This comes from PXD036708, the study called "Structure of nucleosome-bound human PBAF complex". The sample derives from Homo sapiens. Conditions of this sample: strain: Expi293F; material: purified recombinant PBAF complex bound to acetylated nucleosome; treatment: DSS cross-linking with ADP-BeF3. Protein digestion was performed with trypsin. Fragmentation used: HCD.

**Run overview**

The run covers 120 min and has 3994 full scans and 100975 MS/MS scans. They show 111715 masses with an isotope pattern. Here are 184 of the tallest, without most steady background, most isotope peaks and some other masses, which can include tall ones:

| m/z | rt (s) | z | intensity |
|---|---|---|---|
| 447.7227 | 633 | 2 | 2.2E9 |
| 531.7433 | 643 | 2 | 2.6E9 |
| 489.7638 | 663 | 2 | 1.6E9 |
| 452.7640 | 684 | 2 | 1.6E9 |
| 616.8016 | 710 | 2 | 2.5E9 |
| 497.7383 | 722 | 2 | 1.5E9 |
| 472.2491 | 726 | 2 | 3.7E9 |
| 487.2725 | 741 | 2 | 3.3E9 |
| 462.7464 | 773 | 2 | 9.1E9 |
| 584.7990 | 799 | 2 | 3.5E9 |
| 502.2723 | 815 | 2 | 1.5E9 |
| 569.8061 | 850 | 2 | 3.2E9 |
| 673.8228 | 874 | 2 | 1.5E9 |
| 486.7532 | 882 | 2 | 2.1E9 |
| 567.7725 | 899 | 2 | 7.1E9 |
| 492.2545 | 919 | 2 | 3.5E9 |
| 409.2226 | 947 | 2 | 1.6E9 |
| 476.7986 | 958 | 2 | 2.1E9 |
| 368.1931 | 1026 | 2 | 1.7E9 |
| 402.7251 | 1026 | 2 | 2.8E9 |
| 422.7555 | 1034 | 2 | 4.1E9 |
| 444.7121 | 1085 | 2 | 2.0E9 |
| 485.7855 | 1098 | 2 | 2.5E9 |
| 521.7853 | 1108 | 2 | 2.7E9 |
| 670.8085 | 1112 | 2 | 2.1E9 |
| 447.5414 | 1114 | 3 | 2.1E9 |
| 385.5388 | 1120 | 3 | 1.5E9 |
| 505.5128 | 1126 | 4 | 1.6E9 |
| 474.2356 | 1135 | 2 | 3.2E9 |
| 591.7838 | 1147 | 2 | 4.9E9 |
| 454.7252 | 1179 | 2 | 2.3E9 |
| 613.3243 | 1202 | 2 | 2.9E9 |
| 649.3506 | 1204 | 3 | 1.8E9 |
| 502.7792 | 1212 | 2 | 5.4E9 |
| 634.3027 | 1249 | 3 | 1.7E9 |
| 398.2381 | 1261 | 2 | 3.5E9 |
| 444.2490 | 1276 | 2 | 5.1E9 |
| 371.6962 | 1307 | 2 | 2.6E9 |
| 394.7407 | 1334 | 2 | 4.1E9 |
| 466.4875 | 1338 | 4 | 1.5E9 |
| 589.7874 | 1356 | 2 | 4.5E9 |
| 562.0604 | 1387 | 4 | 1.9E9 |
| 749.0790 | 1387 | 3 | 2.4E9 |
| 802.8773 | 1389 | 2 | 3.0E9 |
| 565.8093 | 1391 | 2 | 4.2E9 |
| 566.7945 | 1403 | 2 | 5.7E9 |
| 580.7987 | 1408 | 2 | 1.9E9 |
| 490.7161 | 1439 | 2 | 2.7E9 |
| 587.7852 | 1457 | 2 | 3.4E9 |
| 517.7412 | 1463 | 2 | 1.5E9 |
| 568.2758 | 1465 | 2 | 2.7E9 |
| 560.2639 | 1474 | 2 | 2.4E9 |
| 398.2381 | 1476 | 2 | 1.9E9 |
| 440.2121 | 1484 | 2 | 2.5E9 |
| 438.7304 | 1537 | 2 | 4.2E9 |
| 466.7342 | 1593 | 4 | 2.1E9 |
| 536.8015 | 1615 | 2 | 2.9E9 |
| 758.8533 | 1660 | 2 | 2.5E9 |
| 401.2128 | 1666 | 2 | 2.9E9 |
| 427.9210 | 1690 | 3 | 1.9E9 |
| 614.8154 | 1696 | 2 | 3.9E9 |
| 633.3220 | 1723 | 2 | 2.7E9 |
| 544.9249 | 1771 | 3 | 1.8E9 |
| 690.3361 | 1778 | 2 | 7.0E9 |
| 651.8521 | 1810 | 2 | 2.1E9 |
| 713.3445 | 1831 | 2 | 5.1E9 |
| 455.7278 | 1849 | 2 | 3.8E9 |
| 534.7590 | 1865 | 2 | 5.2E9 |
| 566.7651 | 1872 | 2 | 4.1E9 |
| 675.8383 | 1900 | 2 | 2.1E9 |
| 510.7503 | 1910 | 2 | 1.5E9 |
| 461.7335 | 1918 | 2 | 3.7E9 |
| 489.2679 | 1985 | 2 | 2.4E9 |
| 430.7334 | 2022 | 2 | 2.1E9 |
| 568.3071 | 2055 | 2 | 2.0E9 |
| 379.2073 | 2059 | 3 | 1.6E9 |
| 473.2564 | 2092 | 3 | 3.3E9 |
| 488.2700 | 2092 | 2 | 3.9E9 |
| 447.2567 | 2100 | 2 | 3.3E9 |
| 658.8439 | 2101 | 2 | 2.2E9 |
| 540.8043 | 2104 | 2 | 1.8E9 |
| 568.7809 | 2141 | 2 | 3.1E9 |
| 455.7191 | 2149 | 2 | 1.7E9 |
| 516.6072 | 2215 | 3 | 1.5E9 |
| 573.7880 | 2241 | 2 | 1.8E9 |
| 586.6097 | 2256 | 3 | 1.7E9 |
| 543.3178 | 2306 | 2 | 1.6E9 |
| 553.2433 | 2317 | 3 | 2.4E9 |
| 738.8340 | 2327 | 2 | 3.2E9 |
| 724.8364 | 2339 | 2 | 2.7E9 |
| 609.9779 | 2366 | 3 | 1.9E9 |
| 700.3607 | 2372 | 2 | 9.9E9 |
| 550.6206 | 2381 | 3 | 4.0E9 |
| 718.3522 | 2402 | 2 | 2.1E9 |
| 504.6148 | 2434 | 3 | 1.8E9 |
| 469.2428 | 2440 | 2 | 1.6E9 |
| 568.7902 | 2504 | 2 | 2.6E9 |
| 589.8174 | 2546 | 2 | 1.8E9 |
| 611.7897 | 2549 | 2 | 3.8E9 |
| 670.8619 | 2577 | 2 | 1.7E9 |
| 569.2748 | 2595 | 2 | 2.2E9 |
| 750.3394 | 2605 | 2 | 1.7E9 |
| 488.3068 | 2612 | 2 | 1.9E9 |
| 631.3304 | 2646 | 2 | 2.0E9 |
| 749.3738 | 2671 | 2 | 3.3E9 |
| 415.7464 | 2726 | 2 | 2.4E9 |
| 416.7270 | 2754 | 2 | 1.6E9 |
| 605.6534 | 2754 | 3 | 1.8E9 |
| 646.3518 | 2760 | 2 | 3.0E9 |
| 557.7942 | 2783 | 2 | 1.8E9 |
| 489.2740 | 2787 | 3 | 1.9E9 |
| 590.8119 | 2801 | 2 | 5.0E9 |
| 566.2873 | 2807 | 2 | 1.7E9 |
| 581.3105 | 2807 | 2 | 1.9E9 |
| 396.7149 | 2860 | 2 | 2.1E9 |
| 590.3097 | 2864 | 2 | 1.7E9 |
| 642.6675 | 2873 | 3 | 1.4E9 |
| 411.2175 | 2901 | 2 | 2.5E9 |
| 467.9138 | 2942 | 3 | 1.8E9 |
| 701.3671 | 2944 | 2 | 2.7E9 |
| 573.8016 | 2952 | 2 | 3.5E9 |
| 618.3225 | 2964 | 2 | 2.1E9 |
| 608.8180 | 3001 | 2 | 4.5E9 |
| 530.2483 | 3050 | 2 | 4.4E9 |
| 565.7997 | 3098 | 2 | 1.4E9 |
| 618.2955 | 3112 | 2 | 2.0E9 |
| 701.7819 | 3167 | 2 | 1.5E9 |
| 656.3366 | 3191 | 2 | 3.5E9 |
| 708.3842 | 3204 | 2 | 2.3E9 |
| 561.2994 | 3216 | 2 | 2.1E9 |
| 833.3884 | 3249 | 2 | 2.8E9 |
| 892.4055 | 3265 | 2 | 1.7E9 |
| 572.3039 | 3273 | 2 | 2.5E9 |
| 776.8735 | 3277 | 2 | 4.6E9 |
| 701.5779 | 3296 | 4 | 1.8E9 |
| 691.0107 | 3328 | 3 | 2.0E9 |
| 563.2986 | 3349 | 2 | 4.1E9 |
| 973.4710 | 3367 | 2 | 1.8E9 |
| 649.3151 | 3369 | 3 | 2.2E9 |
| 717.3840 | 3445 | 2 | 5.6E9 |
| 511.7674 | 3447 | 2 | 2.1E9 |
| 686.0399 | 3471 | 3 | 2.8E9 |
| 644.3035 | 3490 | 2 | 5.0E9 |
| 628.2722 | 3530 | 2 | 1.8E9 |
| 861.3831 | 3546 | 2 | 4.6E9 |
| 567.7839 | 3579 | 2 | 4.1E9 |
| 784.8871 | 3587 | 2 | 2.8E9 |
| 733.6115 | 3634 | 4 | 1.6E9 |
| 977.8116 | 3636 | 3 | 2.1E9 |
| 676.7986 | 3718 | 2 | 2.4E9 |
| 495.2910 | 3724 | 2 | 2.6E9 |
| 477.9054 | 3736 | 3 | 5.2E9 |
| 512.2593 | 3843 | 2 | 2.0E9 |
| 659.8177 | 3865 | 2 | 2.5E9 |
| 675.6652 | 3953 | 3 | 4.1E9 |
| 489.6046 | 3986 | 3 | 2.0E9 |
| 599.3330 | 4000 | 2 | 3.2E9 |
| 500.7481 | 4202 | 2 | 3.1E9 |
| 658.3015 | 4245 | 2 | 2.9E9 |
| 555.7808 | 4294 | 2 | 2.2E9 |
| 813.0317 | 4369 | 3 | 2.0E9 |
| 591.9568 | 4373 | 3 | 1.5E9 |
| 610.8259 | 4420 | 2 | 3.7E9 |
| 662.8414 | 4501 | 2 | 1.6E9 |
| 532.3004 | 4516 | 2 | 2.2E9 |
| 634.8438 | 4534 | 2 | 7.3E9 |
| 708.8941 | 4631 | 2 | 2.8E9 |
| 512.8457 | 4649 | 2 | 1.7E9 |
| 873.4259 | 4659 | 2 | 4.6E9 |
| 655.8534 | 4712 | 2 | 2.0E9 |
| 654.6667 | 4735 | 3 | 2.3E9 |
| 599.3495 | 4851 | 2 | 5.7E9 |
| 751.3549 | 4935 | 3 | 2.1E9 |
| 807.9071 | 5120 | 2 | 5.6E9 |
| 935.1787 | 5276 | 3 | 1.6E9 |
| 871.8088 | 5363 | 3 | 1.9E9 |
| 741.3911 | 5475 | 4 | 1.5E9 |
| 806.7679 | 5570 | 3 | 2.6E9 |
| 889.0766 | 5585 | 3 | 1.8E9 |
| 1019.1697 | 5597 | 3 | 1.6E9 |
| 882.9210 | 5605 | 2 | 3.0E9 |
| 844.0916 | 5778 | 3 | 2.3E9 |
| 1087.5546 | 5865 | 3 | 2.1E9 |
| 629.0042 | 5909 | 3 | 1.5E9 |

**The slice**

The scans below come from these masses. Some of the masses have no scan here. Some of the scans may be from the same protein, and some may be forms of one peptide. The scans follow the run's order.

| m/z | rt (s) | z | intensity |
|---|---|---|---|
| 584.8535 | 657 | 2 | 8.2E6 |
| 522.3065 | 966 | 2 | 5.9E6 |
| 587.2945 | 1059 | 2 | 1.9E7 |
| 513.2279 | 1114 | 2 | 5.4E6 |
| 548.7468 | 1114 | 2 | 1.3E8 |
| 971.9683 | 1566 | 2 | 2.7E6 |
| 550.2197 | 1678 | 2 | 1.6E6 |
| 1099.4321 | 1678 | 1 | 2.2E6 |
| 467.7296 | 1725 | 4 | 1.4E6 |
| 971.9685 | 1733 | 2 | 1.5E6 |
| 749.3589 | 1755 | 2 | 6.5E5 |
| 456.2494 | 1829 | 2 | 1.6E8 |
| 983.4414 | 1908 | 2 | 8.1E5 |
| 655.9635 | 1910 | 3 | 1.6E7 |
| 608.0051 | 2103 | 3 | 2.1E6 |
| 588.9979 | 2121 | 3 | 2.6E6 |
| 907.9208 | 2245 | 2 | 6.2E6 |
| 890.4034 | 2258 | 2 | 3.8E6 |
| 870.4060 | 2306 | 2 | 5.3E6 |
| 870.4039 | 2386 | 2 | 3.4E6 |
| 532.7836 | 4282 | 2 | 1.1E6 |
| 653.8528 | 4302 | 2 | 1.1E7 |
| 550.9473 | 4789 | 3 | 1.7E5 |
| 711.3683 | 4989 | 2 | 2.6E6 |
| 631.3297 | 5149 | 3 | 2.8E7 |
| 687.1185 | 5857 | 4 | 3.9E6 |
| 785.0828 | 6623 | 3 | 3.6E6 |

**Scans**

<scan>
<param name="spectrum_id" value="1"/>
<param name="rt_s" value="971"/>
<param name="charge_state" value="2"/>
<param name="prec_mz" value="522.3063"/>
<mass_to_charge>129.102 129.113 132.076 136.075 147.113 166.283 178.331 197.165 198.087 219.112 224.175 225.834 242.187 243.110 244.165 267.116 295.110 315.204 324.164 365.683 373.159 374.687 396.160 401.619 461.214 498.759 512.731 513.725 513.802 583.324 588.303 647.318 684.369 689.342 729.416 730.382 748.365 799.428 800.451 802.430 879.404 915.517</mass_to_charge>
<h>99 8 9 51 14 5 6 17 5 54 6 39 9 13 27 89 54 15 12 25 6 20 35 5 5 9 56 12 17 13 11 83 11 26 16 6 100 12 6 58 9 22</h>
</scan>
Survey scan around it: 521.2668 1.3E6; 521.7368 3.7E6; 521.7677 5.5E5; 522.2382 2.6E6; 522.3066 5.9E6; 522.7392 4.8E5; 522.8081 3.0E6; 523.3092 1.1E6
Best hit: KILTGTDAPK (99%)
Peak labels:
129.102,y1-18
147.113,y1
224.175,b2-18
242.187,b2
244.165,y2
315.204,y3
513.802,p-17^2
588.303,y6
689.342,y7
729.416,b7
800.451,b8
802.430,y8
915.517,y9

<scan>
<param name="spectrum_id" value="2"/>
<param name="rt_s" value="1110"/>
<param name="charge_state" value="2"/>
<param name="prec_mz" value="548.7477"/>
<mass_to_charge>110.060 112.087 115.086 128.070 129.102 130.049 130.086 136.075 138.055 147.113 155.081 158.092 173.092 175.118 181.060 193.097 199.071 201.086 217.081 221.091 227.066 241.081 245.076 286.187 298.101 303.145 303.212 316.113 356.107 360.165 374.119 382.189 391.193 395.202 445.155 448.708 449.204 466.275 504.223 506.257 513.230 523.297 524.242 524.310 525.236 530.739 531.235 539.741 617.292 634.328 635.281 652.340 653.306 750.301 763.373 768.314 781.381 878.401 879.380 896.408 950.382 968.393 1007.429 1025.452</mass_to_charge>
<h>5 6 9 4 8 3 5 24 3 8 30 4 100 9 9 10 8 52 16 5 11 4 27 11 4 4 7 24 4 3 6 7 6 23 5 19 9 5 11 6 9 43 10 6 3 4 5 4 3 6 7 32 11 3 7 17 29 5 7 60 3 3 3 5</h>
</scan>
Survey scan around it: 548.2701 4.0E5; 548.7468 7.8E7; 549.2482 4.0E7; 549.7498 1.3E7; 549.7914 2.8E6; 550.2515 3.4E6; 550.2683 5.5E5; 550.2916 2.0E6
Best hit: AEDEEGYRK (99%)
Peak labels:
112.087,imm R-17
129.102,y1-18
130.086,y1-17
136.075,imm Y
147.113,y1
173.092,a2
193.097,int. GY-28
201.086,b2
217.081,int. ED-28
221.091,int. GY
227.066,int. ED-18
245.076,int. ED
286.187,y2-17
298.101,b3-18
303.212,y2
316.113,b3
356.107,int. EDE-18
374.119,int. EDE
382.189,y6-18^2
391.193,y6^2
445.155,b4
448.708,y7^2
466.275,y3
504.223,y8-18^2
513.230,y8^2
523.297,y4
539.741,p-18^2
634.328,y5-18
652.340,y5
763.373,y6-18
781.381,y6
878.401,y7-18
879.380,y7-17
896.408,y7
950.382,b8
1025.452,y8

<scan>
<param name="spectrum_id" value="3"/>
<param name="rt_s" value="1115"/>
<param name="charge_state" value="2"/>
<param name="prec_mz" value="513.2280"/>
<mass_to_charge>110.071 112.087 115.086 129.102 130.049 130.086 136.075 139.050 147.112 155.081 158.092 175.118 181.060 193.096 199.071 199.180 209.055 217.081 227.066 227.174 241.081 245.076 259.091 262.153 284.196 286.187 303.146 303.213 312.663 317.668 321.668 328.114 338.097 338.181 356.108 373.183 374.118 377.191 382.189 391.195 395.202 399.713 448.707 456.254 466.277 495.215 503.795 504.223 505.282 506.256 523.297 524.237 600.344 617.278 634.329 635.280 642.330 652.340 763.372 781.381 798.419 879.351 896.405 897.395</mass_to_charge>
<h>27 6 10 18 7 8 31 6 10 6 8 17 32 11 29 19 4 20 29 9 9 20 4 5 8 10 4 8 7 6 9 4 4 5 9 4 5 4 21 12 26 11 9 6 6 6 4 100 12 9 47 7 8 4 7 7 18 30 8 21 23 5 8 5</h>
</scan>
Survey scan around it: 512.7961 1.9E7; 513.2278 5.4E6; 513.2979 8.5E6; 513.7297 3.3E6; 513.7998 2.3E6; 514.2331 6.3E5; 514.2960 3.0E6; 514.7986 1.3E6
Relative to scan 2, the neutral mass is about 71.04 Da lighter. The two peak together, so the shorter may have broken off the longer in the ion source. The peaks in common include scan 2's y2, y3, y4, y5, y6, y6^2, y7 and y7^2. Shifted by that mass: that scan's b3 to 245.076 (b2 here), b4 to 374.118 (b3 here), b8 to 879.351 (b7 here).
Best hit: EDEEGYRK (99%)
Peak labels:
112.087,imm R-17
129.102,y1-18
130.086,y1-17
136.075,imm Y
147.112,y1
217.081,a2
227.066,b2-18
241.081,int. EE-18
245.076,b2
259.091,int. EE
262.153,y4^2
286.187,y2-17
303.213,y2
317.668,y5-18^2
356.108,b3-18
374.118,b3
377.191,int. GYR
382.189,y6-18^2
391.195,y6^2
448.707,y7^2
466.277,y3
504.223,p-18^2
523.297,y4
634.329,y5-18
652.340,y5
763.372,y6-18
781.381,y6
879.351,b7
896.405,y7

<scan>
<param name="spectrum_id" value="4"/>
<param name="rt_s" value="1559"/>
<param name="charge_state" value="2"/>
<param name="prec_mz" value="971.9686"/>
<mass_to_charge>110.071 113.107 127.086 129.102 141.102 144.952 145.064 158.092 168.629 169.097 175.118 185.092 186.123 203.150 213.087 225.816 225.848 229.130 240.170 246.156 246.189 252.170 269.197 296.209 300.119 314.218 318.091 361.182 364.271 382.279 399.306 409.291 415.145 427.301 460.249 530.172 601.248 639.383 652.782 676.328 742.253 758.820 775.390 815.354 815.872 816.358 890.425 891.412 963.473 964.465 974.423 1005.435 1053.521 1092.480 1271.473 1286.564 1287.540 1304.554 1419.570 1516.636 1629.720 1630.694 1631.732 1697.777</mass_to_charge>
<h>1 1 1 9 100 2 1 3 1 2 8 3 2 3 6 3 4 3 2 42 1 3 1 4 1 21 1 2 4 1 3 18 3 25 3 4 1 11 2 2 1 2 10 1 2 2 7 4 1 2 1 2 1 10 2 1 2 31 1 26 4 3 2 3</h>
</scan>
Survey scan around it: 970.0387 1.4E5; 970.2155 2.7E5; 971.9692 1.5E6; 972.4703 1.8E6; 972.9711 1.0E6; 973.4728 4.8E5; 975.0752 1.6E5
Best hit: K(+57.02)KIPDPDSDDVSEVDAR (40%) / (+57.02)-KKIPDPDSDDVSEVDAR (30%) / KK(+57.02)IPDPDSDDVSEVDAR (15%)
Peak labels, assuming the first:
158.092,y1-17
175.118,y1
185.092,int. PD-28
213.087,int. PD
229.130,y2-17
246.156,y2
296.209,b2-18
300.119,int. PDS
314.218,b2
318.091,int. DSD
361.182,y3
399.306,a3
409.291,b3-18
415.145,int. DPDS
427.301,b3
460.249,y4
530.172,int. PDSDD
639.383,b5
652.782,y12^2
676.328,y6
758.820,y14^2
775.390,y7
815.354,y15^2
890.425,y8
1005.435,y9
1053.521,b9
1092.480,y10
1287.540,y12-17
1304.554,y12
1419.570,y13
1516.636,y14
1629.720,y15
1697.777,b15

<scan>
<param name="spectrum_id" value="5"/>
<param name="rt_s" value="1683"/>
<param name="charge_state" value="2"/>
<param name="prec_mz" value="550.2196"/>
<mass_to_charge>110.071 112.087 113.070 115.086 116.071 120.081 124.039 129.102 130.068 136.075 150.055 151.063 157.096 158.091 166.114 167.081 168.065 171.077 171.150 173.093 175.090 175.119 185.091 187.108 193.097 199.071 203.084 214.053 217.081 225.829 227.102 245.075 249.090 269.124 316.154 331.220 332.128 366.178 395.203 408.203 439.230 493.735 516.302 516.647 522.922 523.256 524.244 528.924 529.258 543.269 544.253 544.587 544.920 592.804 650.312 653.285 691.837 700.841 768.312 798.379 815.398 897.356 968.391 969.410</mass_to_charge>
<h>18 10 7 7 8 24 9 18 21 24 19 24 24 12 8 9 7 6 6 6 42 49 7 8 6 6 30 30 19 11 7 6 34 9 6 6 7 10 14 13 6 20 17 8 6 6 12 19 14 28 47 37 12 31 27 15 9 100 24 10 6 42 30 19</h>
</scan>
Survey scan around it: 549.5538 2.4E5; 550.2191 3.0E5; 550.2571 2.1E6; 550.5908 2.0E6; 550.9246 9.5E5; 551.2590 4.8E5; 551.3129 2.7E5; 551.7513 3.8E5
Best hit: MAEDEEGYR (99%)
Peak labels:
112.087,imm R-17
136.075,imm Y
158.091,y1-17
175.090,a2
175.119,y1
203.084,b2
332.128,b3
395.203,y3
524.244,y4
653.285,y5
768.312,y6
897.356,y7
968.391,y8

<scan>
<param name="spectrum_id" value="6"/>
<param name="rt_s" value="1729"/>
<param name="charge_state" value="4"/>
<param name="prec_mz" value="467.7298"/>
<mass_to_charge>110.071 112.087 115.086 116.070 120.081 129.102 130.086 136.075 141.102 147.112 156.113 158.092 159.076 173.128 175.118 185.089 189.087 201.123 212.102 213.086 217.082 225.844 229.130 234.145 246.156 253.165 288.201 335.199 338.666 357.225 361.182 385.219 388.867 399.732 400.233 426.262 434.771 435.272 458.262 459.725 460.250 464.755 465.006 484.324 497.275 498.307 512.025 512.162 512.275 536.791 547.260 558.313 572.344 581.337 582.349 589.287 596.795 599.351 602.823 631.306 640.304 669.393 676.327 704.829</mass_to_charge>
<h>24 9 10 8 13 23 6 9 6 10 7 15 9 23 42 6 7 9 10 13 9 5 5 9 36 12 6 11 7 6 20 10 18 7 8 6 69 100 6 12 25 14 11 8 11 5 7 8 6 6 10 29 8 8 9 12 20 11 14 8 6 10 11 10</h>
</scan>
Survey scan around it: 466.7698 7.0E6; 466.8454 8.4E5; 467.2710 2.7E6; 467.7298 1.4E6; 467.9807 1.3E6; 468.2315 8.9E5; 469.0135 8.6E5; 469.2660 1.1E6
Best hit: KKIPDPD(-18.01)SDDVSEVDAR (20%) / KKIPDPDSD(-18.01)DVSEVDAR (20%) / KKIPDPDSDD(-18.01)VSEVDAR (20%) / KKIPDPDS(-18.01)DDVSEVDAR (15%)
Peak labels, assuming the first:
112.087,imm R-17
129.102,b2^2
158.092,y1-17
175.118,y1
229.130,y2-17
246.156,y2
338.666,y6^2
361.182,y3
460.250,y4
512.162,int. PD(-18.01)SDD
547.260,b10^2
589.287,y5
596.795,b11^2
631.306,b12-18^2
640.304,b12^2
676.327,y6
704.829,b13^2

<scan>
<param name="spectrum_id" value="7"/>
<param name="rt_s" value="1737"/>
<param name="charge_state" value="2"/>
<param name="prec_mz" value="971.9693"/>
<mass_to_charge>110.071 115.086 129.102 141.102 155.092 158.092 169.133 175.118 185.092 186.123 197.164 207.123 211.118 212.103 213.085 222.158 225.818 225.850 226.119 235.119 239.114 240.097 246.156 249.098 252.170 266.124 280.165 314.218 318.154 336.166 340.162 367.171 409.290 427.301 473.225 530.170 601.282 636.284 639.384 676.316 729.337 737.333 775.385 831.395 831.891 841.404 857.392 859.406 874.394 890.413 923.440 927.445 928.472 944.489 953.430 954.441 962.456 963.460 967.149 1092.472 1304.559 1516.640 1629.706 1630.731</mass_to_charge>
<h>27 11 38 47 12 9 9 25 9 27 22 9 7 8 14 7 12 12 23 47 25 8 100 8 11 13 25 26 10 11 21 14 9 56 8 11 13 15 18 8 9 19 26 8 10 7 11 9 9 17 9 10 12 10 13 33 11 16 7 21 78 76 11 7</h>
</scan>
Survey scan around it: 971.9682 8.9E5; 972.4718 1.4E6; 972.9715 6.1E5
Best hit: KK(+57.02)IPDPDSDDVSEVDAR (45%) / (+57.02)-KKIPDPDSDDVSEVDAR (25%) / K(+57.02)KIPDPDSDDVSEVDAR (20%)
Peak labels, assuming the first:
158.092,y1-17
175.118,y1
185.092,int. PD-28
213.085,int. PD
246.156,y2
314.218,b2
409.290,b3-18
427.301,b3
530.170,int. PDSDD
639.384,b5
676.316,y6
775.385,y7
890.413,y8
963.460,p-17^2
1092.472,y10
1304.559,y12
1516.640,y14
1629.706,y15

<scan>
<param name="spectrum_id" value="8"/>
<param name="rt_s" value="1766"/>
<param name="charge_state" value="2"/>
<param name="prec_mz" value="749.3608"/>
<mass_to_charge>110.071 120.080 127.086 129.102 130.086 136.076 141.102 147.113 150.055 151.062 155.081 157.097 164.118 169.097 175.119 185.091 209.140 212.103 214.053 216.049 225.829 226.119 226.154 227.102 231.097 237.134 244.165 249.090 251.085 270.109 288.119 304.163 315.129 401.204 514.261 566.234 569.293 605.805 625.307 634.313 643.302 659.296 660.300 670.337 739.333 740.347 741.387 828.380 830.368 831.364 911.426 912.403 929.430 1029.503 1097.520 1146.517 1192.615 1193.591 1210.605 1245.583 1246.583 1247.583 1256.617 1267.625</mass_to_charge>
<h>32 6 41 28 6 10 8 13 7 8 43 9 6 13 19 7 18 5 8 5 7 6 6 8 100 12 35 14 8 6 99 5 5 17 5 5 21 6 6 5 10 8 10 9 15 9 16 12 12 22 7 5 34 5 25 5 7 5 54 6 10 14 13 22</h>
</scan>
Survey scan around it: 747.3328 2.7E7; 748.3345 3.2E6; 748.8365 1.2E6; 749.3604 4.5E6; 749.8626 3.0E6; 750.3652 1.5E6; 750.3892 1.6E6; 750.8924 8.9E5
Best hit: KAENAEGQTPAIGPD (99%)
Peak labels:
127.086,int. GP-28
141.102,int. PA-28
155.081,int. GP
169.097,int. PA
231.097,y2
270.109,y3-18
288.119,y3
315.129,int. AEN
401.204,y4
514.261,b5
569.293,y6
605.805,b12^2
625.307,b13-18^2
634.313,b13^2
643.302,b6
670.337,y7
828.380,b8
911.426,b9-18
912.403,b9-17
929.430,b9
1097.520,b11
1210.605,b12
1267.625,b13

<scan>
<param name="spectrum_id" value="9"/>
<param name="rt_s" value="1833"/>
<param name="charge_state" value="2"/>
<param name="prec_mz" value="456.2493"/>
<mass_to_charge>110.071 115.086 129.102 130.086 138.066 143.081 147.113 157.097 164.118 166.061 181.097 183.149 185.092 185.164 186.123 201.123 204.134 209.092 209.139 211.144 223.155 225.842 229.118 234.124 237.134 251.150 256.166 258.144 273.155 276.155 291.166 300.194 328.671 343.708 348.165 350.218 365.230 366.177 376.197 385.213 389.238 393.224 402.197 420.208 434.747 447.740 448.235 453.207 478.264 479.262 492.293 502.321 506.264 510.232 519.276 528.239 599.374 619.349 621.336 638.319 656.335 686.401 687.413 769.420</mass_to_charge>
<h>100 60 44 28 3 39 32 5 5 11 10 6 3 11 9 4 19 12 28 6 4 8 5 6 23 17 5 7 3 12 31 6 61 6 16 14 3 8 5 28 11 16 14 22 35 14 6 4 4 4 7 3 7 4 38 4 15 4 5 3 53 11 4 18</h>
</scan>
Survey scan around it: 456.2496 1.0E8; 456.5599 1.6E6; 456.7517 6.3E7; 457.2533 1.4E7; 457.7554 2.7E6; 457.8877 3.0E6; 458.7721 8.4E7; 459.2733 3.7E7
Best hit: (+43.01)-VIHVESGK (90%)
Peak labels:
110.071,imm H
115.086,a1
129.102,y1-18
130.086,y1-17
143.081,b1
147.113,y1
186.123,y2-18
201.123,int. VE-28
204.134,y2
209.139,int. HV-28
223.155,int. IH-28
229.118,int. VE
237.134,int. HV
251.150,int. IH
256.166,b2
273.155,y3-18
291.166,y3
328.671,y6^2
348.165,int. HVE-18
350.218,int. IHV
365.230,a3
366.177,int. HVE
385.213,y7^2
393.224,b3
402.197,y4-18
420.208,y4
447.740,p-17^2
453.207,int. HVES
479.262,int. IHVE
492.293,b4
519.276,y5
621.336,b5
638.319,y6-18
656.335,y6
769.420,y7

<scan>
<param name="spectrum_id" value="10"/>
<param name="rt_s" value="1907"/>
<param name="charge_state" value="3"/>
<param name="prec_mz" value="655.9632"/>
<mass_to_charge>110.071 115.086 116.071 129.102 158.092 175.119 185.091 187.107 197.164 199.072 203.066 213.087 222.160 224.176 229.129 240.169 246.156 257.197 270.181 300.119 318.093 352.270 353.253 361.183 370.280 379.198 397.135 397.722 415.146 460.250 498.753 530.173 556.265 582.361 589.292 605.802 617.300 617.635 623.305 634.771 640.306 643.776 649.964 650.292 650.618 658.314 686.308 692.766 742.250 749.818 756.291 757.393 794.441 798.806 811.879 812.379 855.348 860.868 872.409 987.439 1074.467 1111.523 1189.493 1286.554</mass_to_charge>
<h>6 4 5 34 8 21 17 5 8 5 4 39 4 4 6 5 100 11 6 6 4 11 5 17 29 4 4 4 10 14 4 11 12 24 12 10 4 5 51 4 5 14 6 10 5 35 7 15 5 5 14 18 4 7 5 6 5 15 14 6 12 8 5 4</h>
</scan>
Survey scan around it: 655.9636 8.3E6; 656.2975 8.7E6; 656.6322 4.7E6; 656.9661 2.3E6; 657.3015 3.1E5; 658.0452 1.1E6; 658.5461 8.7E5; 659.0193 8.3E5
Best hit: KKIPDPDSDDVS(+79.97)EVDAR (99%)
Peak labels:
129.102,b2^2
158.092,y1-17
175.119,y1
185.091,int. PD-28
203.066,int. DS
213.087,int. PD
229.129,y2-17
240.169,b2-17
246.156,y2
257.197,b2
300.119,int. PDS
318.093,int. DSD
352.270,b3-18
353.253,b3-17
361.183,y3
370.280,b3
379.198,y7-98^2
397.722,b7^2
415.146,int. DPDS
460.250,y4
498.753,b9^2
530.173,int. PDSDD
556.265,b10^2
582.361,b5
589.292,y5
605.802,b11^2
623.305,p-98^3
640.306,b12-98^2
643.776,y12-98^2
649.964,p-18^3
650.292,p-17^3
658.314,y6-98
692.766,y12^2
749.818,y14-98^2
756.291,y6
794.441,b7
798.806,y14^2
811.879,b15-98^2
812.379,b15-98^2 iso1
860.868,b15^2
872.409,y8-98
987.439,y9-98
1074.467,y10-98
1111.523,b10
1189.493,y11-98
1286.554,y12-98

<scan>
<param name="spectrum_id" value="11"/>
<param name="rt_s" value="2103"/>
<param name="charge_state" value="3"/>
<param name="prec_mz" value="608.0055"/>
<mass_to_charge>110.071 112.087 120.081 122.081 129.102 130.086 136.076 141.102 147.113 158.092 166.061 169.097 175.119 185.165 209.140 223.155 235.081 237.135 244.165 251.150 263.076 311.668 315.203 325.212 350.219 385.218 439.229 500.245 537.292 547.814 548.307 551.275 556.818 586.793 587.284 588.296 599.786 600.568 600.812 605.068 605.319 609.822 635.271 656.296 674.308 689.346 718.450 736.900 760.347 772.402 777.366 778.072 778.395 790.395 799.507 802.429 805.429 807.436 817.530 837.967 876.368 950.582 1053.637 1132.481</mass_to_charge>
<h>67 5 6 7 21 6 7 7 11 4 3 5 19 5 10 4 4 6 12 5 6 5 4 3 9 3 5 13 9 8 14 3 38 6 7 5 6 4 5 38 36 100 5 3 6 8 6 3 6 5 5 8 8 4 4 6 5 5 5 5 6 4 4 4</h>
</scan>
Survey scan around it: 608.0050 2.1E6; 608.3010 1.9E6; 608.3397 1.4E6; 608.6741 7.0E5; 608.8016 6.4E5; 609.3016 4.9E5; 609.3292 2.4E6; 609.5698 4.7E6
Compared with scan 1, this peptide measures about 778.40 Da heavier. Shared peaks include that scan's y1, y2, y3, y6, y7 and y8.
Best hit: VIHVESGK(+57.02)ILTGTDAPK (60%) / VIHVE(+57.02)SGKILTGTDAPK (10%)
Peak labels, assuming the first:
110.071,imm H
129.102,y1-18
130.086,y1-17
147.113,y1
185.165,a2
244.165,y2
315.203,y3
350.219,b3
537.292,y15^3
588.296,y6
689.346,y7
736.900,y14^2
802.429,y8
805.429,y15^2

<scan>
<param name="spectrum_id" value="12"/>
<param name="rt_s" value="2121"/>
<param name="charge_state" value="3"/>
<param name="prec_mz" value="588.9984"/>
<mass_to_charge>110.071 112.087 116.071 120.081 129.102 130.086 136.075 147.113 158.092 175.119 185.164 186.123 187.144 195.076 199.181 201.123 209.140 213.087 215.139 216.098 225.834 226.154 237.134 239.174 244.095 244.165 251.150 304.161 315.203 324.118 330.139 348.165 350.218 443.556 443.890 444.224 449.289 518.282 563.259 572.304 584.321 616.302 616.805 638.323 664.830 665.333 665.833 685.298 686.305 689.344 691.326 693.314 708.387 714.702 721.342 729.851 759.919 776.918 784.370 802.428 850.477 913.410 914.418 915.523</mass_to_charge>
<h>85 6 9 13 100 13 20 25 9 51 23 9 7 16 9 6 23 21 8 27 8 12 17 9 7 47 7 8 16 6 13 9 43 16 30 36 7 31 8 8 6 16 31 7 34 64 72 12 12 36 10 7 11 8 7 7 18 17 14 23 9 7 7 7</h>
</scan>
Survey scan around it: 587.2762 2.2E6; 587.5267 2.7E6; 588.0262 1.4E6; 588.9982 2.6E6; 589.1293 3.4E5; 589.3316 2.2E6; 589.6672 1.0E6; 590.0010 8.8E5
Compared with scan 1, this peptide measures about 721.38 Da heavier. The peaks in common include scan 1's y1, y2, y3, y7 and y8.
Best hit: VIHVESGKILTGTDAPK (99%)
Peak labels:
110.071,imm H
129.102,y1-18
130.086,y1-17
147.113,y1
185.164,a2
226.154,y2-18
244.165,y2
315.203,y3
350.218,b3
449.289,b4
518.282,y15^3
689.344,y7
708.387,y14^2
776.918,y15^2
802.428,y8
850.477,b8

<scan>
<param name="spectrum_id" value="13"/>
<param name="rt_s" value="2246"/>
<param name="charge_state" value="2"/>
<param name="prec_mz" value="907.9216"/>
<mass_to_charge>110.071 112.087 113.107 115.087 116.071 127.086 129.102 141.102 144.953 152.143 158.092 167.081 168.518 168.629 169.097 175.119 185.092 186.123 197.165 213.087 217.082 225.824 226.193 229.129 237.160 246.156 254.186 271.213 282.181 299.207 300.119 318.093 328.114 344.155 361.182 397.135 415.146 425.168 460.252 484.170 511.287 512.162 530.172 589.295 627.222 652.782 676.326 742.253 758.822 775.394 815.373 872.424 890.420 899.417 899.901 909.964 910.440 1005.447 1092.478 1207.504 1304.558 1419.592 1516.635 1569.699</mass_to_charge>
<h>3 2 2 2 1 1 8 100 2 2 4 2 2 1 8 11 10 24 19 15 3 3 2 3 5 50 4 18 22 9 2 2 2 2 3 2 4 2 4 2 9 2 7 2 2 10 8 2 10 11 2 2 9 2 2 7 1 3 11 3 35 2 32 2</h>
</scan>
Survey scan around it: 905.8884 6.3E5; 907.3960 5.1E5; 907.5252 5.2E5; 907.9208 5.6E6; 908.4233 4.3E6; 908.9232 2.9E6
Compared with scan 10, the neutral mass is about 151.04 Da lighter. The peaks in common include that scan's y1, y2, y3, y4 and y5.
Best hit: (+57.02)-KIPDPDSDDVSEVDAR (50%) / K(+57.02)IPDPDSDDVSEVDAR (35%)
Peak labels, assuming the first:
112.087,imm R-17
158.092,y1-17
175.119,y1
185.092,int. PD-28
186.123,b1
213.087,int. PD
217.082,int. SE
229.129,y2-17
246.156,y2
271.213,a2
282.181,b2-17
299.207,b2
300.119,int. PDS
318.093,int. DSD
328.114,int. DPD
344.155,y3-17
361.182,y3
415.146,int. DPDS
425.168,int. PDPD
460.252,y4
511.287,b4
530.172,int. PDSDD
589.295,y5
627.222,int. PDPDSD
652.782,y12^2
676.326,y6
758.822,y14^2
775.394,y7
890.420,y8
899.417,p-17^2
1005.447,y9
1092.478,y10
1207.504,y11
1304.558,y12
1419.592,y13
1516.635,y14
1569.699,b14

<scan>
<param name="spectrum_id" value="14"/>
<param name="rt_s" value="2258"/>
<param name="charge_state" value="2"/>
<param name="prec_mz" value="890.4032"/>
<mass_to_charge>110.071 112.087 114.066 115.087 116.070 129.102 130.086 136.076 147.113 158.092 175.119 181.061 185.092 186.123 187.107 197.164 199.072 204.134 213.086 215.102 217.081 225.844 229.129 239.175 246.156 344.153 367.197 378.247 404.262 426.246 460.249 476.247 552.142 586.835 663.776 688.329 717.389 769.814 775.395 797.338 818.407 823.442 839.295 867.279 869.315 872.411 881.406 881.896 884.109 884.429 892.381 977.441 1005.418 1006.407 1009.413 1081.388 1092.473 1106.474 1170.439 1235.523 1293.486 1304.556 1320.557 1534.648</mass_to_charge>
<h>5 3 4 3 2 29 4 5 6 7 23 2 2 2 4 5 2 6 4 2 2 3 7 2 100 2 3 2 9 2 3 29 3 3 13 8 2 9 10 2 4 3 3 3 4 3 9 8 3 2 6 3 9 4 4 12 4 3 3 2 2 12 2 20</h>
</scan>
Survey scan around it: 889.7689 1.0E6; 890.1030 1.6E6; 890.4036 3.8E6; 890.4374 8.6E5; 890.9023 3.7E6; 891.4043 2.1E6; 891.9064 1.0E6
Best hit: KIPDPDSDDVSEVDAR with a sodium ion in place of a proton (+21.982 Da); the site is not settled (40%)
Peak labels:
112.087,imm R-17
158.092,y1-17
175.119,y1
185.092,int. PD-28
187.107,int. VS
199.072,int. SE-18
213.086,int. PD
215.102,int. DV
217.081,int. SE
229.129,y2-17
246.156,y2
344.153,y3-17
460.249,y4
476.247,b4
688.329,b6
769.814,y14^2
775.395,y7
872.411,y8-18
881.406,p-18^2
881.896,p-17^2
1005.418,b9
1092.473,y10
1304.556,y12
1320.557,b12
1534.648,b14

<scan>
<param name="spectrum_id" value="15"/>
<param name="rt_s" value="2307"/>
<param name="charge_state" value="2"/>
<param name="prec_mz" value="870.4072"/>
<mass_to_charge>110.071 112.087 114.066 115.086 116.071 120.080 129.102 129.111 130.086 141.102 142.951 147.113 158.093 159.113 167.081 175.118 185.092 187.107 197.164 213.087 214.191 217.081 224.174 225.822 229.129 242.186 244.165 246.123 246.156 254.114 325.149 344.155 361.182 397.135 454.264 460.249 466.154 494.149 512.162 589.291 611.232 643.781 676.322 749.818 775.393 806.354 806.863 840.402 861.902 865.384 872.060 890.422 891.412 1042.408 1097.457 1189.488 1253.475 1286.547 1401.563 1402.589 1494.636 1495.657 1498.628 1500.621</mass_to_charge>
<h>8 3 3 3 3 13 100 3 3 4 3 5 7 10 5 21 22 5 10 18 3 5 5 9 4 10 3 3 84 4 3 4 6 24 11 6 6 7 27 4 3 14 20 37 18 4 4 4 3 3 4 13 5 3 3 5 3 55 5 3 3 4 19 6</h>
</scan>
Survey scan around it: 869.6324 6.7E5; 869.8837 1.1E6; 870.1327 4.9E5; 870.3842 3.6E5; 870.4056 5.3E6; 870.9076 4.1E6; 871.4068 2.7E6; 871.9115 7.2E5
Best hit: KIPDPD(-18.01)SDDVSEVDAR (30%) / KIPDPDSD(-18.01)DVSEVDAR (30%) / KIPDPDS(-18.01)DDVSEVDAR (25%)
Peak labels, assuming the first:
112.087,imm R-17
158.093,y1-17
159.113,int. VS-28
175.118,y1
185.092,int. PD-28
187.107,int. VS
213.087,int. PD
214.191,a2
217.081,int. SE
224.174,b2-18
229.129,y2-17
242.186,b2
246.156,y2
344.155,y3-17
361.182,y3
397.135,int. DPD(-18.01)S
454.264,b4
460.249,y4
512.162,int. PD(-18.01)SDD
589.291,y5
611.232,int. PD(-18.01)SDDV
643.781,y12^2
676.322,y6
749.818,y14^2
775.393,y7
806.354,y15^2
861.902,p-17^2
890.422,y8
1189.488,y11
1286.547,y12
1401.563,y13
1494.636,b14
1498.628,y14

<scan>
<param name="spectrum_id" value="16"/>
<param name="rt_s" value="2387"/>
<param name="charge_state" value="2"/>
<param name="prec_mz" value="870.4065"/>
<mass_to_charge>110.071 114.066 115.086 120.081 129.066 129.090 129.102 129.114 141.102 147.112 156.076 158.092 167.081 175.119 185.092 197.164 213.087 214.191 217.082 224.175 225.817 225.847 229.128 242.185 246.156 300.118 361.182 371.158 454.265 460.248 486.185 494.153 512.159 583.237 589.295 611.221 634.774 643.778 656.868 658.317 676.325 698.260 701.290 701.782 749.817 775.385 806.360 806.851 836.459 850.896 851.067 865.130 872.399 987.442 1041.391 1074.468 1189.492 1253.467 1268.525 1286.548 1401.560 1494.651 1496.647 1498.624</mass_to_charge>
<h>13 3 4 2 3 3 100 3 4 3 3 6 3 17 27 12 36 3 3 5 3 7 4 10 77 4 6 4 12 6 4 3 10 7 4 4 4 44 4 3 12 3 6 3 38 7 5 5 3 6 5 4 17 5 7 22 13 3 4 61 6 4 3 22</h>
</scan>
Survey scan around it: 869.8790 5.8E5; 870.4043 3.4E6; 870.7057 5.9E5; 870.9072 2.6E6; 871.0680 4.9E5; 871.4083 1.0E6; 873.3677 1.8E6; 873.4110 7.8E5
Compared with scan 10, this peptide measures about 226.07 Da lighter. Recurring here: scan 10's y1, y2, y3, y4 and y5.
Best hit: KIPDPDSDD(-18.01)VSEVDAR (85%)
Peak labels:
129.114,imm R
158.092,y1-17
175.119,y1
185.092,int. PD-28
213.087,int. PD
214.191,a2
217.082,int. SE
224.175,b2-18
229.128,y2-17
242.185,b2
246.156,y2
300.118,int. PDS
361.182,y3
454.265,b4
460.248,y4
512.159,int. PDSDD(-18.01)
589.295,y5
634.774,y12-18^2
643.778,y12^2
658.317,y6-18
676.325,y6
701.290,y13^2
749.817,y14^2
775.385,y7
806.360,y15^2
987.442,y9
1074.468,y10
1189.492,y11
1268.525,y12-18
1286.548,y12
1401.560,y13
1494.651,b14
1498.624,y14

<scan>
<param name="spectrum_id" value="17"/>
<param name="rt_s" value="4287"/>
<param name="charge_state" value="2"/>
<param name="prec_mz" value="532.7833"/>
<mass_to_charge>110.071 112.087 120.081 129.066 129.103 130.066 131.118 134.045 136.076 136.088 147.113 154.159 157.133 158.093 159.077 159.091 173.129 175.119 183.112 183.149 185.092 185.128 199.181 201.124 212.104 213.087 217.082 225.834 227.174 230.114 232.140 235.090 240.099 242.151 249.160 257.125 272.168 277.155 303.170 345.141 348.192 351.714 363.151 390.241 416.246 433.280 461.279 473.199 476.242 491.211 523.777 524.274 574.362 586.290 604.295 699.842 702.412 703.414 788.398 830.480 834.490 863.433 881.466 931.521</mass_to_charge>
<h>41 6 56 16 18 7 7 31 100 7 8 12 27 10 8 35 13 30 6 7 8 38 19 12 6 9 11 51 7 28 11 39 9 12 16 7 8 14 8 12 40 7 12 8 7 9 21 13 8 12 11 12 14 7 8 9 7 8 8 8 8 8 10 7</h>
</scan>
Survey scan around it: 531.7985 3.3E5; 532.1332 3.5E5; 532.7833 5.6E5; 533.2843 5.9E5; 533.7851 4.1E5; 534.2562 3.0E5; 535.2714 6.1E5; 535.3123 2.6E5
Best hit: LAYLLQQTD (99%)
Peak labels:
134.045,y1
136.076,imm Y
157.133,a2
185.128,b2
199.181,int. LL-28
212.104,int. QT-18
217.082,y2-18
227.174,int. LL
230.114,int. QT
235.090,y2
242.151,int. LQ
249.160,int. YL-28
257.125,int. QQ
277.155,int. YL
345.141,y3-18
348.192,b3
363.151,y3
390.241,int. YLL
433.280,a4
461.279,b4
473.199,y4-18
491.211,y4
523.777,p-18^2
524.274,p-17^2
574.362,b5
586.290,y5-18
604.295,y5
702.412,b6
830.480,b7
931.521,b8

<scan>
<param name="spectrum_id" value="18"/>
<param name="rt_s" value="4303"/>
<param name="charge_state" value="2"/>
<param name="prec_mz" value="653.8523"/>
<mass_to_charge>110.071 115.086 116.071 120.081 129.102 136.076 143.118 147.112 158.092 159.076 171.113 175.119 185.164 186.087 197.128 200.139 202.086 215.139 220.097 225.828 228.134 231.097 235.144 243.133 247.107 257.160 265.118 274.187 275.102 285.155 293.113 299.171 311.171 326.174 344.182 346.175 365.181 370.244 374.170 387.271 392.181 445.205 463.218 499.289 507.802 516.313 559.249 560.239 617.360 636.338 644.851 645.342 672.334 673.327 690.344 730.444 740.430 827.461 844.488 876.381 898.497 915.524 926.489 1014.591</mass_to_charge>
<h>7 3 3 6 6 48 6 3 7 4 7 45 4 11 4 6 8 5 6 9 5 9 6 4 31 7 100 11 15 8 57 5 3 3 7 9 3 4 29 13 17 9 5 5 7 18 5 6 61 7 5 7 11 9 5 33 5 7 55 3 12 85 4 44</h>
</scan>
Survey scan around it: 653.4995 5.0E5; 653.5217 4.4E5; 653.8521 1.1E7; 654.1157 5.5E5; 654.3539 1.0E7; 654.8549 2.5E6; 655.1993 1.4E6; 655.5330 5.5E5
Best hit: EYVANLTELVR (99%)
Peak labels:
136.076,imm Y
143.118,int. VA-28
158.092,y1-17
171.113,int. VA
175.119,y1
186.087,int. AN
197.128,int. LT-18
200.139,int. NL-28
215.139,int. LT
228.134,int. NL
231.097,int. TE
243.133,int. EL
257.160,y2-17
265.118,a2
274.187,y2
275.102,b2-18
285.155,int. VAN
293.113,b2
299.171,int. ANL
344.182,int. LTE
370.244,y3-17
374.170,b3-18
387.271,y3
392.181,b3
445.205,b4-18
463.218,b4
499.289,y4-17
507.802,y9^2
516.313,y4
559.249,b5-18
560.239,b5-17
617.360,y5
644.851,p-18^2
645.342,p-17^2
672.334,b6-18
690.344,b6
730.444,y6
827.461,y7-17
844.488,y7
898.497,y8-17
915.524,y8
1014.591,y9

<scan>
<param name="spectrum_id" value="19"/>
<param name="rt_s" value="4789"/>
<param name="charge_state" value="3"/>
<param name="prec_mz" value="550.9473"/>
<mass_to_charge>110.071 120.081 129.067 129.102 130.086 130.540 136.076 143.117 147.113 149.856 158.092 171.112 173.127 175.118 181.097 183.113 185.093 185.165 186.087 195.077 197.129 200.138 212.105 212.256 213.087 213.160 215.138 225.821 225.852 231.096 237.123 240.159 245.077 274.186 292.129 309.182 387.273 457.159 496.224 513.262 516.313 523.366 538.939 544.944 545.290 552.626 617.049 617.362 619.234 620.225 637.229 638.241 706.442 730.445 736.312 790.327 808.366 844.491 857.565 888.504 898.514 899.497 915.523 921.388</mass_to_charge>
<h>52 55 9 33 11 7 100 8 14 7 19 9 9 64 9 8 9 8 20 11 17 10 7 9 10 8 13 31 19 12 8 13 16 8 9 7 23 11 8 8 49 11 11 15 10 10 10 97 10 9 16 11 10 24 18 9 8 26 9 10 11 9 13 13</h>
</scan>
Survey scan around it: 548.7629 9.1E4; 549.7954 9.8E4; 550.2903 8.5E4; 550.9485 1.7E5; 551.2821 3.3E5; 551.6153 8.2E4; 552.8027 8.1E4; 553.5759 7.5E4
Relative to scan 18, the neutral mass is about 344.13 Da heavier. Recurring here: scan 18's y1, y2, y3, y4, y5, y6, y7 and y8. Moved by the same mass: scan 18's b3 to 736.312 (b6 here).
Best hit: QTDEYVANLTELVR (99%)
Peak labels:
136.076,imm Y
143.117,int. VA-28
158.092,y1-17
171.112,int. VA
175.118,y1
185.165,int. LV-28
186.087,int. AN
197.129,int. LT-18
212.105,b2-18
213.087,b2-17
213.160,int. LV
215.138,int. LT
231.096,int. TE
245.077,int. DE
274.186,y2
309.182,y5^2
387.273,y3
457.159,b4-17
516.313,y4
544.944,p-18^3
617.362,y5
619.234,b5-18
620.225,b5-17
730.445,y6
736.312,b6
790.327,b7-17
844.491,y7
915.523,y8
921.388,b8

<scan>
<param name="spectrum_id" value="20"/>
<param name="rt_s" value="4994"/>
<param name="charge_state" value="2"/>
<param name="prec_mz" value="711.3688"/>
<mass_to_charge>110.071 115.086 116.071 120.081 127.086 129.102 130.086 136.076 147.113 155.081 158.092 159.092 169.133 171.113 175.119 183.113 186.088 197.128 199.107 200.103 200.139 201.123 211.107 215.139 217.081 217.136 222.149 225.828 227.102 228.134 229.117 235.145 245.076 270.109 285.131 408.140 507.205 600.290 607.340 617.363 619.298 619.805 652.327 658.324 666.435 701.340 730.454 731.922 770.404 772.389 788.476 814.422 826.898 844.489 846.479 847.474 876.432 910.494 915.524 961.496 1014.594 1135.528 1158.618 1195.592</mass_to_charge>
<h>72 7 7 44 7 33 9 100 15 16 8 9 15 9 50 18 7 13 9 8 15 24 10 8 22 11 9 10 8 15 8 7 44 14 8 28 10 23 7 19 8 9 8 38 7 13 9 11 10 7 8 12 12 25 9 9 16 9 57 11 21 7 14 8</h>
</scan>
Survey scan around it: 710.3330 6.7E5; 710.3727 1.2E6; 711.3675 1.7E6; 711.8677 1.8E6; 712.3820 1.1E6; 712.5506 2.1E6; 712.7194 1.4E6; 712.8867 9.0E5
Compared with scan 18, the neutral mass is about 115.03 Da heavier. The peaks in common include scan 18's y1, y5, y7, y8 and y9. Moved by the same mass: that scan's b2 to 408.140 (b3 here), b3 to 507.205 (b4 here).
Best hit: DEYVANLTELVR (99%)
Peak labels:
136.076,imm Y
158.092,y1-17
175.119,y1
217.081,a2
245.076,b2
408.140,b3
507.205,b4
617.363,y5
844.489,y7
915.524,y8
1014.594,y9

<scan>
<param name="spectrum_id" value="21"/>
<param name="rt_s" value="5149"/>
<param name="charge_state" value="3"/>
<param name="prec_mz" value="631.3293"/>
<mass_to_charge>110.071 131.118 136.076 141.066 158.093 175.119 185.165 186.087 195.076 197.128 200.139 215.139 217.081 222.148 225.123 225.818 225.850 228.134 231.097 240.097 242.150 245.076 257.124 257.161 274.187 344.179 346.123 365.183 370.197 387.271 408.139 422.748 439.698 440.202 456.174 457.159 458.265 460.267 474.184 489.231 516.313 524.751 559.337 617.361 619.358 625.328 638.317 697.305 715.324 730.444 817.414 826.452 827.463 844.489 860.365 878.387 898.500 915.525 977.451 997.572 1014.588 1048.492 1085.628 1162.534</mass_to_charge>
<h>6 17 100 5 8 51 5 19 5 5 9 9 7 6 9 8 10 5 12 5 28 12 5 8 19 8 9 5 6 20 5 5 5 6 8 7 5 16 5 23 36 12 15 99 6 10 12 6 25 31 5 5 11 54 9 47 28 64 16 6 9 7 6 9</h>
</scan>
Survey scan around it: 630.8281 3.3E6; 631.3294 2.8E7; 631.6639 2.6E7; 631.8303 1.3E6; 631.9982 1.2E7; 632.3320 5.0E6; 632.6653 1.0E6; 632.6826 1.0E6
Relative to scan 19, this peptide measures about 241.15 Da heavier. Recurring here: scan 19's y1, y2, y3, y4, y5, y6, y7 and y8. Moved by the same mass: scan 19's b6 to 977.451 (b8 here), b8 to 1162.534 (b10 here).
Best hit: LQQTDEYVANLTELVR (99%)
Peak labels:
136.076,imm Y
158.093,y1-17
175.119,y1
186.087,int. AN
197.128,int. LT-18
200.139,int. NL-28
215.139,int. LT
217.081,int. TD
225.123,b2-17
228.134,int. NL
231.097,int. TE
242.150,b2
245.076,int. DE
257.124,int. QQ
257.161,y2-17
274.187,y2
344.179,int. LTE
346.123,int. TDE
387.271,y3
408.139,int. DEY
422.748,y7^2
458.265,y8^2
474.184,int. QTDE
516.313,y4
617.361,y5
625.328,p-18^3
715.324,b6
730.444,y6
827.463,y7-17
844.489,y7
878.387,b7
898.500,y8-17
915.525,y8
977.451,b8
997.572,y9-17
1014.588,y9
1048.492,b9
1162.534,b10

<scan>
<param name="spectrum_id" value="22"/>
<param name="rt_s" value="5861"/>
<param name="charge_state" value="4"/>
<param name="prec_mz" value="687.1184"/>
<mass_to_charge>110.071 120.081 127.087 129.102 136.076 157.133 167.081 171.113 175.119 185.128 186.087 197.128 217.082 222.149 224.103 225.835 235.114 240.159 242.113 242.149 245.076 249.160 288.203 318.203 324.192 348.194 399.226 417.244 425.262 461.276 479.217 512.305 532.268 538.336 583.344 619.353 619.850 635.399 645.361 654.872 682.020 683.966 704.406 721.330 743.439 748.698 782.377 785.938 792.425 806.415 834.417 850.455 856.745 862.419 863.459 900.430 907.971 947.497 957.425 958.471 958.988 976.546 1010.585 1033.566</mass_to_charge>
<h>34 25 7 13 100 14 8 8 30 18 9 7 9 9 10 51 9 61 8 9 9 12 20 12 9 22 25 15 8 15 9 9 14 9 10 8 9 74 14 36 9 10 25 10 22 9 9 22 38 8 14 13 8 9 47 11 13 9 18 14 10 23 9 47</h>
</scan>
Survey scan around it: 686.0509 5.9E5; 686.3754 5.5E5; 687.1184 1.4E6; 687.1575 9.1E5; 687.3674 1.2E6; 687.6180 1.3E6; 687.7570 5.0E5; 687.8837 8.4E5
Compared with scan 17, this peptide measures about 1680.89 Da heavier. Shared peaks include scan 17's b2, b3 and b4.
Best hit: LAYLLQQTDEYVANLTELVRQHK (99%)
Peak labels:
110.071,imm H
129.102,y1-18
136.076,imm Y
157.133,a2
185.128,b2
348.194,b3
461.276,b4
619.353,y10^2
619.850,y10^2 iso1
654.872,y11^2
682.020,y17^3
704.406,y12^2
785.938,y13^2
850.455,y14^2
907.971,y15^2

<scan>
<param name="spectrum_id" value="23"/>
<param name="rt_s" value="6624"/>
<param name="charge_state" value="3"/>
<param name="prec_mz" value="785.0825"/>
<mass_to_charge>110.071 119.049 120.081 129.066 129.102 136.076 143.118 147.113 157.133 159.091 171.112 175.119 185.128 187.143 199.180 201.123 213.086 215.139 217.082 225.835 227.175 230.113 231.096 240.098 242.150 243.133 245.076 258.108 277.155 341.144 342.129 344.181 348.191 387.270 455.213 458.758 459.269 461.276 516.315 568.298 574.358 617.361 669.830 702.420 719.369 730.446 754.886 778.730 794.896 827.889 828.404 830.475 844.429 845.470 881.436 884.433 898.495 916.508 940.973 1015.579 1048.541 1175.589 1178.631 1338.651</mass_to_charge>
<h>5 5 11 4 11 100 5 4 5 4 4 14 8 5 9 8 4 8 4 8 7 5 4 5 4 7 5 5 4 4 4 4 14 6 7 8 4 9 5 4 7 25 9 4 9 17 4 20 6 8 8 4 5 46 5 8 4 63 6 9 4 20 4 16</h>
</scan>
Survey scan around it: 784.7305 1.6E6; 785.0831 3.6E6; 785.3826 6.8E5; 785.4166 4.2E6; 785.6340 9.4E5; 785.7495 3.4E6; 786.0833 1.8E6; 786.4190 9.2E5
Relative to scan 22, the neutral mass is about 392.22 Da lighter. Shared peaks include that scan's b2, b3 and b4. Shifted by that mass, divided by the ion's charge: that scan's y11^2 to 458.758 (y8^2 here).
Best hit: LAYLLQQTDEYVAN(+0.98)LTELVR (99%)
Peak labels:
136.076,imm Y
143.118,int. VA-28
157.133,a2
171.112,int. VA
175.119,y1
185.128,b2
187.143,int. LT-28
199.180,int. LL-28
213.086,int. TE-18
215.139,int. LT
217.082,int. TD
227.175,int. LL
230.113,int. QT
231.096,int. TE
242.150,int. LQ
243.133,int. EL
245.076,int. DE
277.155,int. YL
344.181,int. LTE
348.191,b3
387.270,y3
458.758,y8^2
461.276,b4
516.315,y4
574.358,b5
617.361,y5
702.420,b6
730.446,y6
830.475,b7
845.470,y7
881.436,y15-18^2
898.495,y8-18
916.508,y8
1015.579,y9
1175.589,b10
1178.631,y10
1338.651,b11

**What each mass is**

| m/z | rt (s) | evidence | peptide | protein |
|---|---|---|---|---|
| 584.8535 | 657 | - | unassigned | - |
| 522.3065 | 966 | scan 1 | KILTGTDAPK | SMARCA4 |
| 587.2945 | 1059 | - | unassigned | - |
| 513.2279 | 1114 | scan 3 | EDEEGYRK | SMARCA4 (or a close relative) |
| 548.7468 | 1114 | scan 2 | AEDEEGYRK | SMARCA4 (or a close relative) |
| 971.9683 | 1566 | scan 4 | K(+57.02)KIPDPDSDDVSEVDAR (site uncertain) | SMARCA4 |
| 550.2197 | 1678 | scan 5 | MAEDEEGYR | SMARCA4 (or a close relative) |
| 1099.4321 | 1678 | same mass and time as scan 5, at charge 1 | MAEDEEGYR | SMARCA4 (or a close relative) |
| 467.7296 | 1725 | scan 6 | KKIPDPD(-18.01)SDDVSEVDAR (only a guess) | SMARCA4, if the peptide is right |
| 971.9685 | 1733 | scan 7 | KK(+57.02)IPDPDSDDVSEVDAR (site uncertain) | SMARCA4 |
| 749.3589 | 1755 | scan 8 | KAENAEGQTPAIGPD | SMARCA4 |
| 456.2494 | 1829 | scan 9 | (+43.01)-VIHVESGK | SMARCA4 |
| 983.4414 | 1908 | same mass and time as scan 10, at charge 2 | KKIPDPDSDDVS(+79.97)EVDAR | SMARCA4 |
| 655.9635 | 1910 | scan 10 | KKIPDPDSDDVS(+79.97)EVDAR | SMARCA4 |
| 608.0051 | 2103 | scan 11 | VIHVESGK(+57.02)ILTGTDAPK (uncertain) | SMARCA4, if the peptide is right |
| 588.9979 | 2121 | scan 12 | VIHVESGKILTGTDAPK | SMARCA4 |
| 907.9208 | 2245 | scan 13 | (+57.02)-KIPDPDSDDVSEVDAR (site uncertain) | SMARCA4 |
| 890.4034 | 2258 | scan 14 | KIPDPDSDDVSEVDAR plus a sodium ion in place of a proton (+21.982 Da), site not determined (only a guess) | SMARCA4, if the peptide is right |
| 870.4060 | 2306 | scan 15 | KIPDPD(-18.01)SDDVSEVDAR (site uncertain) | SMARCA4 |
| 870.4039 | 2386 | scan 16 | KIPDPDSDD(-18.01)VSEVDAR | SMARCA4 |
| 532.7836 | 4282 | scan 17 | LAYLLQQTD | SMARCA4 (or a close relative) |
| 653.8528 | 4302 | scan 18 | EYVANLTELVR | SMARCA4 |
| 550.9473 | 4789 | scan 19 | QTDEYVANLTELVR | SMARCA4 |
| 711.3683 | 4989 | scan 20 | DEYVANLTELVR | SMARCA4 |
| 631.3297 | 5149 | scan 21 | LQQTDEYVANLTELVR | SMARCA4 |
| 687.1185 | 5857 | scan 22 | LAYLLQQTDEYVANLTELVRQHK | SMARCA4 |
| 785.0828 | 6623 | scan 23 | LAYLLQQTDEYVAN(+0.98)LTELVR | SMARCA4 |

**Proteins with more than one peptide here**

- Scans 1, 2, 3, 4, 5, 7, 8, 9, 10, 12, 13, 15, 16, 17, 18, 19, 20, 21, 22 and 23: 16 peptides of SWI/SNF-related matrix-associated actin-dependent regulator of chromatin subfamily A member 4 (SMARCA4, P51532). These scans cover residues 531-540, 550-572, 588-602, 619-635 and 688-704 of its 1647 residues. 4 of the peptides could also come from a close relative. Scans 6, 11 and 14 may belong here too.